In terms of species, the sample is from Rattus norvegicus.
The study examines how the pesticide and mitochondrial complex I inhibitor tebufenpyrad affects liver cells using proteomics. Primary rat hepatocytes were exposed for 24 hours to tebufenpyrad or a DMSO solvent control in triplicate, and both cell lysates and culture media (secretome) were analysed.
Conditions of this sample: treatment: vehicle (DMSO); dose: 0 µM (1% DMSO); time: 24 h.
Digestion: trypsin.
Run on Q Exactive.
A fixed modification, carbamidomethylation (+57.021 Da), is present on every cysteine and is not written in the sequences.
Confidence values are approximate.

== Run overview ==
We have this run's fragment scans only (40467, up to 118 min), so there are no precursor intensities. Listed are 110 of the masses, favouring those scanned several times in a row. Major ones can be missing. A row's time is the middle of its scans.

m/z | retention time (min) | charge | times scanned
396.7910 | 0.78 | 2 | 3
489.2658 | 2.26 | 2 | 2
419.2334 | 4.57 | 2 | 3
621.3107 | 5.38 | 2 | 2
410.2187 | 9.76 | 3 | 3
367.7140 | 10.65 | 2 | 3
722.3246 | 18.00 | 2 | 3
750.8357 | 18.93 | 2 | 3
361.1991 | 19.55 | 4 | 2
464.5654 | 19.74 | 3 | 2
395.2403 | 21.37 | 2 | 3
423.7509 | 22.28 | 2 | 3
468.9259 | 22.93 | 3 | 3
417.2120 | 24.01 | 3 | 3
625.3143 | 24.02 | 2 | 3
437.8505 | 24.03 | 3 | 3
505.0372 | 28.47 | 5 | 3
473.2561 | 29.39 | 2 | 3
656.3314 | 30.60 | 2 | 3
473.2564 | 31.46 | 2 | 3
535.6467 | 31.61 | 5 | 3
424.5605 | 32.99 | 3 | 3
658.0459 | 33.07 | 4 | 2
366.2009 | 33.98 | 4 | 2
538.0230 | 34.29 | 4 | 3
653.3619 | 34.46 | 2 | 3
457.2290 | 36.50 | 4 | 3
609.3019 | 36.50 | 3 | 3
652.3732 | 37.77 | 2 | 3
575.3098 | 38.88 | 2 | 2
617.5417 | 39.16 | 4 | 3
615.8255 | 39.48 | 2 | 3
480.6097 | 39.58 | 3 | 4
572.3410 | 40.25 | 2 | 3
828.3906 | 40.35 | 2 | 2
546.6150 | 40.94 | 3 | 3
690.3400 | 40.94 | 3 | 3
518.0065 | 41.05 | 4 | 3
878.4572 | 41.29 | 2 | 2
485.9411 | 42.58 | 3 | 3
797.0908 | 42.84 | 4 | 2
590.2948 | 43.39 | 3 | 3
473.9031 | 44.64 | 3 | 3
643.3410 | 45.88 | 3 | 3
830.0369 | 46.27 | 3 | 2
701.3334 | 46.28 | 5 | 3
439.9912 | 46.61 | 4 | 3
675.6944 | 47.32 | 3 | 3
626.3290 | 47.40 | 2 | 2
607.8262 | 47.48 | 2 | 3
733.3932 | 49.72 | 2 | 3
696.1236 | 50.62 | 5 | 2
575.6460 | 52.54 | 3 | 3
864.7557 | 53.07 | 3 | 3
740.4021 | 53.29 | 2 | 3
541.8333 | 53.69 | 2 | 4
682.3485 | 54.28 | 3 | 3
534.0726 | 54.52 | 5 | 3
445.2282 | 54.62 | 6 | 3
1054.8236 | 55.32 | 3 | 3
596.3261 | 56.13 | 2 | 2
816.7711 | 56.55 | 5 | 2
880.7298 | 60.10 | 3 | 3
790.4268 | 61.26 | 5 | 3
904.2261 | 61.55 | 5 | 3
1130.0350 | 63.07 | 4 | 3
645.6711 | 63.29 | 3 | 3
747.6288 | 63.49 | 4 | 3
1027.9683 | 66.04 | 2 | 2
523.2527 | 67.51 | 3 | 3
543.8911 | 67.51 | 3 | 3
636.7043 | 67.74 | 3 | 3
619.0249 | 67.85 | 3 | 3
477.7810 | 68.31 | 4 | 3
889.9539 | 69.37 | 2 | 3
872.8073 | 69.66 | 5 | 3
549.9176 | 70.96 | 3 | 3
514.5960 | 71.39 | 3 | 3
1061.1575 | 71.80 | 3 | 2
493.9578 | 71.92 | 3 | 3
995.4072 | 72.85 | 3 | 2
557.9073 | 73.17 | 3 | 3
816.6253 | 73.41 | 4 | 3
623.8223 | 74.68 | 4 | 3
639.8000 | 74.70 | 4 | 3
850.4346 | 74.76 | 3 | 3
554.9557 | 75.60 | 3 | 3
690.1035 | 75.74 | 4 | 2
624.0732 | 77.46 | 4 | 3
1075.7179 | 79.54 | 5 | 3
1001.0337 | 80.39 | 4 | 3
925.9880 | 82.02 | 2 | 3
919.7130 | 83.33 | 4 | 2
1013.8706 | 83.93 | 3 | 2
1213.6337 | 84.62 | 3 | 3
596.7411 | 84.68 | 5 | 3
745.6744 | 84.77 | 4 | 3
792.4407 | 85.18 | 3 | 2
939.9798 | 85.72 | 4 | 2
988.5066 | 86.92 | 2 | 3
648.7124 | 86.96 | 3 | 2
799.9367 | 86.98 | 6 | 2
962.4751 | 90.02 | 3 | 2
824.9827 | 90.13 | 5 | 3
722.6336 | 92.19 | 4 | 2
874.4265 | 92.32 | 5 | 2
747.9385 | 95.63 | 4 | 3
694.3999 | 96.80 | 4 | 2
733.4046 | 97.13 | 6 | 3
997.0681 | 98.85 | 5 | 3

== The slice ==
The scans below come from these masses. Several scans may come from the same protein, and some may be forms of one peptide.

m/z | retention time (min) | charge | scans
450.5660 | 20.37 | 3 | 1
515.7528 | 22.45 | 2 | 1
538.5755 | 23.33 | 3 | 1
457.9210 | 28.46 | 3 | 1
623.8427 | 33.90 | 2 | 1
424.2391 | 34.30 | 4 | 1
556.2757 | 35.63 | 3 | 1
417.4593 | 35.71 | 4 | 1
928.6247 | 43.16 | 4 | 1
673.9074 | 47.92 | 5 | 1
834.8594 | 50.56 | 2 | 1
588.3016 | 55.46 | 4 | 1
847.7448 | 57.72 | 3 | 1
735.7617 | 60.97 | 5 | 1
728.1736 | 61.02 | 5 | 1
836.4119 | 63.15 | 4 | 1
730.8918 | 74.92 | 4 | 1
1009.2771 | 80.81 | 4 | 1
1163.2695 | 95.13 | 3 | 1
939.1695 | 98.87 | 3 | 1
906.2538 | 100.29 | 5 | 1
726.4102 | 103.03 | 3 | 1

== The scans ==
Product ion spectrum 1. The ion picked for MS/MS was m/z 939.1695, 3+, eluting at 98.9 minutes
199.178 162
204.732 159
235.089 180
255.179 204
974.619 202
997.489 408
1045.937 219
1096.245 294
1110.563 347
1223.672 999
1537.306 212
Putative peptide: REPIGVCGQIIPWNFPLLMFIWK via the M+1 peak
Reliability: 45%
Other candidates: REPIGVCGQIIPWN(deam)FPLLMFIWK (15%)
Ion assignments, taking the likeliest candidate: 997.489 -> b9 | 1110.563 -> b10 | 1223.672 -> b11

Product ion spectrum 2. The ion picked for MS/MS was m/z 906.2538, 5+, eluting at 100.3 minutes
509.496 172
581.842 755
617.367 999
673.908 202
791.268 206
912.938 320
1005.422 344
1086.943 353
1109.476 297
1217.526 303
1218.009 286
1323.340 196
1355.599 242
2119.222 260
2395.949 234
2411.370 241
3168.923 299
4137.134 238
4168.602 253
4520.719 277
Putative peptide: TPLDKNAPVLLALLGIWYIN(deam)FYGCETHAMLPYDQYMHR via the M+2 peak
Reliability: 25%
Other candidates: TPLDKNAPVLLALLGIWYINFYGCETHAMLPYDQ(deam)YMHR via the M+2 peak (20%); TPLDKNAPVLLALLGIWYINFYGCETHAMLPYDQYMHR via the M+3 peak (15%)
Ion assignments, taking the likeliest candidate: 581.842 -> b11++ | 617.367 -> b12++ | 673.908 -> b13++ | 1109.476 -> y8 | 1217.526 -> y19++ | 1355.599 -> y21++

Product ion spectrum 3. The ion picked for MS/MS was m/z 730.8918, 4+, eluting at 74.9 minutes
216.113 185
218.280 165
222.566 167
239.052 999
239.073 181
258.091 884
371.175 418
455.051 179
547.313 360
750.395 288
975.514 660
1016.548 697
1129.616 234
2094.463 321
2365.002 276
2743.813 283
Putative peptide: GLYGIKEDVFLSVPCILGQNGISDVVK
Reliability: 60%
Ion assignments: 371.175 -> int(PCI) | 547.313 -> y5 | 750.395 -> y14++ | 975.514 -> b9 | 1016.548 -> y10 | 1129.616 -> y11

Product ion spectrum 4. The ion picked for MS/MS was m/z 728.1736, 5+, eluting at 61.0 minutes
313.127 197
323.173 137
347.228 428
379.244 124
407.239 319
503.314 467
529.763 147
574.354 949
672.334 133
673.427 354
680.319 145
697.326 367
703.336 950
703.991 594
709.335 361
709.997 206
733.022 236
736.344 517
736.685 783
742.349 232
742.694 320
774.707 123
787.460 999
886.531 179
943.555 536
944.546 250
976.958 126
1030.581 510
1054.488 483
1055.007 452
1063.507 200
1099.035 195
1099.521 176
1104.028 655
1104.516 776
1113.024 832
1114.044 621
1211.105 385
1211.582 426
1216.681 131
Putative peptide: LGVHPLSCHGWVLGEHGDSSVPVWSGVNVAGVSLK
Reliability: 90%
Ion assignments: 347.228 -> y3 | 379.244 -> a4 | 407.239 -> b4 | 503.314 -> y5 | 529.763 -> b10++ | 574.354 -> y6 | 672.334 -> b12++ | 673.427 -> y7 | 680.319 -> b19+++ | 709.335 -> b20+++ | 742.349 -> b21+++ | 774.707 -> b22+++ | 787.460 -> y8 | 886.531 -> y9 | 943.555 -> y10 | 1030.581 -> y11 | 1054.488 -> b20-H2O++ | 1063.507 -> b20++ | 1104.028 -> b21-H2O++ | 1113.024 -> b21++ | 1211.105 -> b23++ | 1216.681 -> y12

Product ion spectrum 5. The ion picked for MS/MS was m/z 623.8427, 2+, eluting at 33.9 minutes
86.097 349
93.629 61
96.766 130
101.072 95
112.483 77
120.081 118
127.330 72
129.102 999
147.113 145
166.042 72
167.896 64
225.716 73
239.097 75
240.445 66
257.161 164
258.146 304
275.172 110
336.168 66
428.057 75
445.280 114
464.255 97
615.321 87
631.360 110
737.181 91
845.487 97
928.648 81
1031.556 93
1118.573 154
Putative peptide: KSADTLWGIQK
Reliability: 99%
Ion assignments: 86.097 -> imm. L/I | 101.072 -> imm. Q | 129.102 -> y1-H2O | 147.113 -> y1 | 257.161 -> y2-H2O | 258.146 -> y2-NH3 | 275.172 -> y2 | 445.280 -> y4 | 615.321 -> precursor-NH3++ | 631.360 -> y5 | 845.487 -> y7 | 1031.556 -> y9 | 1118.573 -> y10

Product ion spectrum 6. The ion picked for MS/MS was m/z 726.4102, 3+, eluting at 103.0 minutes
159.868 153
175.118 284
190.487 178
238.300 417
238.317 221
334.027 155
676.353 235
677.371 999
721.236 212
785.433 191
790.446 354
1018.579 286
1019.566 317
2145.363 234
Putative peptide: QLMVFGVVTAIDLLNFVAAR
Reliability: 90%
Ion assignments: 175.118 -> y1 | 676.353 -> b6 | 677.371 -> y6 | 790.446 -> y7 | 1018.579 -> y9

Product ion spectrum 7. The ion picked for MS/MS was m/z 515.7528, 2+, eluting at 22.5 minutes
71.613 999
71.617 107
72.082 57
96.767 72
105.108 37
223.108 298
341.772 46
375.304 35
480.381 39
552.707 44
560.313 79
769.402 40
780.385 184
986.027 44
Putative peptide: SYGYAINSR
Reliability: 60%
Ion assignments: 223.108 -> a2 | 560.313 -> y5 | 780.385 -> y7

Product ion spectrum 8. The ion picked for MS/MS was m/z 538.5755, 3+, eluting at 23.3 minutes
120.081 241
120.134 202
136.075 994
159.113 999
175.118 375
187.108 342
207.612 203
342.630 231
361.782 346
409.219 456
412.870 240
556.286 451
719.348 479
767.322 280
Putative peptide: ANHQNSDQYFYAR
Reliability: 90%
Ion assignments: 120.081 -> imm. F | 136.075 -> imm. Y | 175.118 -> y1 | 409.219 -> y3 | 556.286 -> y4 | 719.348 -> y5

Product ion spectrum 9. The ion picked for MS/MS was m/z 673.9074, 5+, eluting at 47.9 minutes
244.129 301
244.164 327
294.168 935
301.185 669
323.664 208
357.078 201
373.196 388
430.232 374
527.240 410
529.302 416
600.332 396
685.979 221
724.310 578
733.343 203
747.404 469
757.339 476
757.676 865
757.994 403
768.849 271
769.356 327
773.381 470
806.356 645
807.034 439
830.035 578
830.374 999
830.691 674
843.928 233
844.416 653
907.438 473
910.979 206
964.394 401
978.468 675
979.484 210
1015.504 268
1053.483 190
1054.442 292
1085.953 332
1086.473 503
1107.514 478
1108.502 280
Putative peptide: no confident match

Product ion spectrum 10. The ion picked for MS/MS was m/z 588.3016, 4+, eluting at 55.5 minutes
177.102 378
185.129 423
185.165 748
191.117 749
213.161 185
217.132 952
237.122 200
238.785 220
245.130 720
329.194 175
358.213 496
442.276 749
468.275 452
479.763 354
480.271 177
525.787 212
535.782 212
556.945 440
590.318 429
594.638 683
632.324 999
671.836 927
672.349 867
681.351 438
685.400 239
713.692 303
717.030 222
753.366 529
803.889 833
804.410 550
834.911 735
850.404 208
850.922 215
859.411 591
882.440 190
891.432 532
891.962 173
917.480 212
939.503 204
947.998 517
Putative peptide: AIQGFVQTYYEDHLKDLGPR
Reliability: 99%
Ion assignments: 185.129 -> b2 | 329.194 -> y3 | 442.276 -> y4 | 468.275 -> y8++ | 525.787 -> y9++ | 590.318 -> y10++ | 671.836 -> y11++ | 685.400 -> y6 | 753.366 -> y12++ | 803.889 -> y13++ | 859.411 -> y14-NH3++

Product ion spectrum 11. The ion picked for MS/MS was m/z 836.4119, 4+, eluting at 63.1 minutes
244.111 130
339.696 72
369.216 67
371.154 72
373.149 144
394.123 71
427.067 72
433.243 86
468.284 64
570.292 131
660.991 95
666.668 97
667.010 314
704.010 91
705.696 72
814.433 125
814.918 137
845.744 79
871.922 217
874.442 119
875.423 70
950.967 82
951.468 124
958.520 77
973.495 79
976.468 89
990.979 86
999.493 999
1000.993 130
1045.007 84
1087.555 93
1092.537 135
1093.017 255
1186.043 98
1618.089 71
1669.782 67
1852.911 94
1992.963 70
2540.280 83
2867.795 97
Putative peptide: VDYQTGPIVWGEPGTN(deam)GQHAFYQLIHQGTK
Reliability: 80%
Other candidates: VDYQTGPIVWGEPGTNGQ(deam)HAFYQLIHQGTK (5%); VDYQTGPIVWGEPGTNGQHAFYQ(deam)LIHQGTK (5%)
Ion assignments, taking the likeliest candidate: 369.216 -> int(TGPI) | 371.154 -> int(PGTN(deam)) | 373.149 -> int(WGE) | 433.243 -> y4 | 570.292 -> y5 | 666.668 -> y18+++ | 814.433 -> y14++ | 871.922 -> y15++ | 874.442 -> b8 | 950.967 -> y17++ | 951.468 -> y17++ M+1 | 973.495 -> b9 | 990.979 -> y18-NH3++ | 999.493 -> y18++ | 1092.537 -> y20++

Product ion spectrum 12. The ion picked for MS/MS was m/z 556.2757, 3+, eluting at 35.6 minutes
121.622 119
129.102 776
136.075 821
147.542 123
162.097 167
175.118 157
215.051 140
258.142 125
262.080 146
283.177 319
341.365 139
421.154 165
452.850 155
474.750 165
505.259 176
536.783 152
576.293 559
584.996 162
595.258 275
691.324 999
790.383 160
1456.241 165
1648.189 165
Putative peptide: DWHGVPGKVDAAMAGR
Reliability: 90%
Ion assignments: 175.118 -> y1 | 283.177 -> int(PGK) | 421.154 -> b3-H2O | 505.259 -> y5 | 536.783 -> y11++ | 576.293 -> y6 | 595.258 -> b5 | 691.324 -> y7 | 790.383 -> y8

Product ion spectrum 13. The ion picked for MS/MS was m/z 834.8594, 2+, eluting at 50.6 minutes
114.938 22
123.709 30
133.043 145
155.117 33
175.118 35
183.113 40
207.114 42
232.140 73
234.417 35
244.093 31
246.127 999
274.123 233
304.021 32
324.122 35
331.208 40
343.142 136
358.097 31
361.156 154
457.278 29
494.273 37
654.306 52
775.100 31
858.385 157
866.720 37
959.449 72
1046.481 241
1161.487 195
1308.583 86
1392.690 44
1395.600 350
Putative peptide: CISFDSTGFCYVGR
Reliability: 99%
Ion assignments: 133.043 -> a1 | 175.118 -> y1 | 232.140 -> y2 | 246.127 -> a2 | 274.123 -> b2 | 331.208 -> y3 | 343.142 -> b3-H2O | 361.156 -> b3 | 494.273 -> y4 | 654.306 -> y5 | 858.385 -> y7 | 959.449 -> y8 | 1046.481 -> y9 | 1161.487 -> y10 | 1308.583 -> y11 | 1395.600 -> y12

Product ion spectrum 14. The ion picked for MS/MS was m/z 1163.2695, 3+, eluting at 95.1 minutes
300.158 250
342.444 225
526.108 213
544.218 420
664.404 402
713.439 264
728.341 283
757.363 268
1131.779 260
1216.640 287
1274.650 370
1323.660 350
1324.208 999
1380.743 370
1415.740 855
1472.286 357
Putative peptide: DLADELALVDVIEDKLKGEMMDLQ(deam)HGSLFLK via the M+1 peak
Reliability: 60%
Ion assignments: 300.158 -> b3 | 544.218 -> b5 | 664.404 -> y6 | 728.341 -> b7 | 1216.640 -> y21++ | 1323.660 -> y23++ | 1415.740 -> y25++ | 1472.286 -> y26++

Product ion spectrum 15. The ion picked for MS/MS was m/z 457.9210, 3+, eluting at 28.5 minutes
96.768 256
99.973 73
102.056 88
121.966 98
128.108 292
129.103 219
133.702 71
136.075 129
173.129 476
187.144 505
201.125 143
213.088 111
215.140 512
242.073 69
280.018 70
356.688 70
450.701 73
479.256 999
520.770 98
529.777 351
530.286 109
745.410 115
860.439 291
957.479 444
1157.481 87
Putative peptide: VTLTPDEEARLK
Reliability: 90%
Ion assignments: 102.056 -> imm. E | 129.103 -> y1-H2O | 173.129 -> a2 | 187.144 -> int(TL-CO) | 201.125 -> b2 | 213.088 -> int(PD) | 215.140 -> int(TL) | 479.256 -> y8++ | 520.770 -> y9-H2O++ | 529.777 -> y9++ | 745.410 -> y6 | 860.439 -> y7

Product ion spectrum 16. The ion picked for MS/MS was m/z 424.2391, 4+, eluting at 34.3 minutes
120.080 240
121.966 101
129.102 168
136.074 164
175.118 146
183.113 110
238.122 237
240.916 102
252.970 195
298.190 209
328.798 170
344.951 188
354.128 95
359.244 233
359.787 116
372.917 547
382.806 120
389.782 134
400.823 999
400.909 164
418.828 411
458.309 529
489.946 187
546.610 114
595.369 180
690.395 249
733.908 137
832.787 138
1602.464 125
Putative peptide: INSTEDRAVLHVALR
Reliability: 90%
Ion assignments: 175.118 -> y1 | 298.190 -> y5++ | 359.244 -> y3 | 458.309 -> y4 | 595.369 -> y5 | 690.395 -> y12++ | 733.908 -> y13++

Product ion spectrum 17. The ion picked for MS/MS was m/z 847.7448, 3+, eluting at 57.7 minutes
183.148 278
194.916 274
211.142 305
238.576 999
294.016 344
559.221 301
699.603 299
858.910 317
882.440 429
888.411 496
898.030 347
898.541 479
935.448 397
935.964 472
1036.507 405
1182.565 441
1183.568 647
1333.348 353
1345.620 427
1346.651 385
Putative peptide: IPATCEPIQSVYFFSGDKYYR
Reliability: 90%
Ion assignments: 183.148 -> a2 | 211.142 -> b2 | 882.440 -> b8 | 888.411 -> y7 | 935.448 -> y15++ | 1182.565 -> y9 | 1345.620 -> y10

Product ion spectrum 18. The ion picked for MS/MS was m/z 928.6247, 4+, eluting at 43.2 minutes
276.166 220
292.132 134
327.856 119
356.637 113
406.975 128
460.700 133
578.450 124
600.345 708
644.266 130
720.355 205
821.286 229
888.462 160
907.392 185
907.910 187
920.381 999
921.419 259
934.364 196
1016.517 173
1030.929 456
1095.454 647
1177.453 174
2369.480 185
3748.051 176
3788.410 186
Putative peptide: KCQCDELCTYYQ(deam)SCCVDYMEQCKPQVTR via the M+1 peak
Reliability: 85%
Ion assignments: 276.166 -> y2 | 600.345 -> y5 | 720.355 -> y11++ | 821.286 -> b6 | 888.462 -> y7 | 907.392 -> y14++ | 934.364 -> b7 | 1016.517 -> y8 | 1030.929 -> y16++ | 1095.454 -> y17++ | 1177.453 -> b9-H2O

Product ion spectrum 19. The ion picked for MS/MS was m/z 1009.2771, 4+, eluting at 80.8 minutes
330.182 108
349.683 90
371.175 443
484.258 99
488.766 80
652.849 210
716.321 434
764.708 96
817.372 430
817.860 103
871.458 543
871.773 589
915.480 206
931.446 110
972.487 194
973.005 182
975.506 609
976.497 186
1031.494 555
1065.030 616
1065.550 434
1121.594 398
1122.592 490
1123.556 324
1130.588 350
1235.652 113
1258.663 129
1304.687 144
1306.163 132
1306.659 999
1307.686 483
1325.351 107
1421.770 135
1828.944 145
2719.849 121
Putative peptide: GLYGIKEDVFLSVPCILGQN(deam)GISDVVKVTLTPDEEAR via the M+1 peak
Reliability: 90%
Ion assignments: 371.175 -> int(PCI) | 484.258 -> int(PCIL) | 652.849 -> b12-H2O++ | 716.321 -> y6 | 817.372 -> y7 | 871.458 -> y24+++ | 972.487 -> y18++ | 973.005 -> b18-NH3++ | 975.506 -> b9 | 1031.494 -> y9 | 1065.030 -> y20++ | 1121.594 -> y21++ | 1122.592 -> b10 | 1130.588 -> y10 | 1235.652 -> b11 | 1258.663 -> y11 | 1304.687 -> b12-H2O | 1306.659 -> y24++ | 1421.770 -> b13 | 1828.944 -> y17

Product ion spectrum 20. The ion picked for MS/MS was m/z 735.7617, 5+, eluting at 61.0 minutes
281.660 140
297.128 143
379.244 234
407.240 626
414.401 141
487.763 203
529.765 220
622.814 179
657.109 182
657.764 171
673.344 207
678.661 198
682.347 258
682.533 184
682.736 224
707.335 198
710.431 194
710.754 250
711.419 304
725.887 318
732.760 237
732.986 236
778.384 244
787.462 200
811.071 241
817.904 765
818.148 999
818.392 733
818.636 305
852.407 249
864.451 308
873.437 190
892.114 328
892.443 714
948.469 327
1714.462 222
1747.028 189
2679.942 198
Putative peptide: LGVHPLSCHGWVLGEHGDSSVPVWSGVNVAGVSLK + a calcium ion in place of two protons (+37.947 Da) (site open)
Reliability: 40%
Ion assignments: 379.244 -> a4 | 407.240 -> b4 | 529.765 -> b10++ | 622.814 -> b11++ | 787.462 -> y8 | 811.071 -> y24+++ | 864.451 -> b8 | 892.114 -> y26+++ | 892.443 -> y26+++ M+1 | 948.469 -> y19++

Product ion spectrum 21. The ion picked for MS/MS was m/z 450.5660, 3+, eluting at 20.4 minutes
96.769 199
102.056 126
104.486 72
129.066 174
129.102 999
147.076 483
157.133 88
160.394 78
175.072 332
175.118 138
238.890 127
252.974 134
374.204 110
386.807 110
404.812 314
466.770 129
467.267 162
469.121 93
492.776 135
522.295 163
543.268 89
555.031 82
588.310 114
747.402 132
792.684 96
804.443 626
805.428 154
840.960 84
Putative peptide: SSDGAKGPQFISR
Reliability: 99%
Ion assignments: 129.066 -> int(GA) | 147.076 -> a2 | 175.072 -> b2 | 175.118 -> y1 | 374.204 -> y6++ | 466.770 -> y8++ | 522.295 -> y4 | 588.310 -> y11++ | 747.402 -> y6 | 804.443 -> y7

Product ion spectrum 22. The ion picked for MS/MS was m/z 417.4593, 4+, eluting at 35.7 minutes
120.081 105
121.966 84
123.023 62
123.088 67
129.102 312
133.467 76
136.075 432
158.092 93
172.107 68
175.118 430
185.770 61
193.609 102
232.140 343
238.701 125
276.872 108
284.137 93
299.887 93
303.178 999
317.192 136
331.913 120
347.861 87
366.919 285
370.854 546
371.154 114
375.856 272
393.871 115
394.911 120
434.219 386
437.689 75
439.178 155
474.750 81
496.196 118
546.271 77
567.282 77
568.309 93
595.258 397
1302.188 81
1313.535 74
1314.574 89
Putative peptide: DWHGVPGKVDAAMAGR
Reliability: 99%
Ion assignments: 158.092 -> y1-NH3 | 175.118 -> y1 | 232.140 -> y2 | 303.178 -> y3 | 434.219 -> y4 | 439.178 -> b3 | 496.196 -> b4 | 546.271 -> b10++ | 568.309 -> int(PGKVDA) | 595.258 -> b5

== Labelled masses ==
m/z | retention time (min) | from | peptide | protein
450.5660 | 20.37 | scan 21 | SSDGAKGPQFISR | Vtn
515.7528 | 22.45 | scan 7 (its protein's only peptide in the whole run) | SYGYAINSR (uncertain) | Minpp1, if the peptide is right (rests on one peptide)
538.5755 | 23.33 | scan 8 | ANHQNSDQYFYAR | Saa4
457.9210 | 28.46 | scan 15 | VTLTPDEEARLK | Ldha
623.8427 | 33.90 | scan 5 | KSADTLWGIQK | Ldha
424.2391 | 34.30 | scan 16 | INSTEDRAVLHVALR | Gpi
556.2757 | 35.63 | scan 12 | DWHGVPGKVDAAMAGR | Vtn
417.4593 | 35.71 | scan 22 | DWHGVPGKVDAAMAGR | Vtn
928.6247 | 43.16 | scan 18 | KCQCDELCTYYQ(deam)SCCVDYMEQCKPQVTR via the M+1 peak | Vtn
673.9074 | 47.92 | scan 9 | unknown | -
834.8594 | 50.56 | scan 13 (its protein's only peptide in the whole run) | CISFDSTGFCYVGR | Urinary protein 3 (P83121) (rests on one peptide)
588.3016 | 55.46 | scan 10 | AIQGFVQTYYEDHLKDLGPR | Apoc4
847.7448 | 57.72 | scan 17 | IPATCEPIQSVYFFSGDKYYR | Vtn
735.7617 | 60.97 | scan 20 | LGVHPLSCHGWVLGEHGDSSVPVWSGVNVAGVSLK + a calcium ion in place of two protons (+37.947 Da) (site open) (only a guess) | Ldha, if the peptide is right
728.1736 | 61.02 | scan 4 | LGVHPLSCHGWVLGEHGDSSVPVWSGVNVAGVSLK | Ldha
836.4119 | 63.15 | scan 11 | VDYQTGPIVWGEPGTN(deam)GQHAFYQLIHQGTK (site uncertain) | Gpi
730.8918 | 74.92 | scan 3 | GLYGIKEDVFLSVPCILGQNGISDVVK (uncertain) | Ldha, if the peptide is right
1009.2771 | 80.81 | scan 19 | GLYGIKEDVFLSVPCILGQN(deam)GISDVVKVTLTPDEEAR via the M+1 peak | Ldha
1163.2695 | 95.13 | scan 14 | DLADELALVDVIEDKLKGEMMDLQ(deam)HGSLFLK via the M+1 peak (uncertain) | Ldha, if the peptide is right
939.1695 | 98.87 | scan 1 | REPIGVCGQIIPWNFPLLMFIWK via the M+1 peak (only a guess) | Aldh1a1, if the peptide is right
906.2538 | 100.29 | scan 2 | TPLDKNAPVLLALLGIWYIN(deam)FYGCETHAMLPYDQYMHR via the M+2 peak (only a guess) | Gpi, if the peptide is right
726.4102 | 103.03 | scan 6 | QLMVFGVVTAIDLLNFVAAR | Cbs

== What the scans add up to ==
- Scans 4, 5, 15 and 19: 4 peptides of L-lactate dehydrogenase A chain (Ldha, P04642). These scans cover residues 178-212 and 279-328 of its 332 residues. Scans 3, 14 and 20 may belong here too.
- Scans 11 and 16: 2 peptides of Glucose-6-phosphate isomerase (Gpi, Q6P6V0). These scans cover residues 90-104 and 371-400 of its 558 residues. Scan 2 may belong here too.
- Scans 12, 17, 18, 21 and 22: 4 peptides of Aa1018 (Vtn, Q7TQ11). These scans cover residues 37-64, 335-363 and 439-459 of its 490 residues.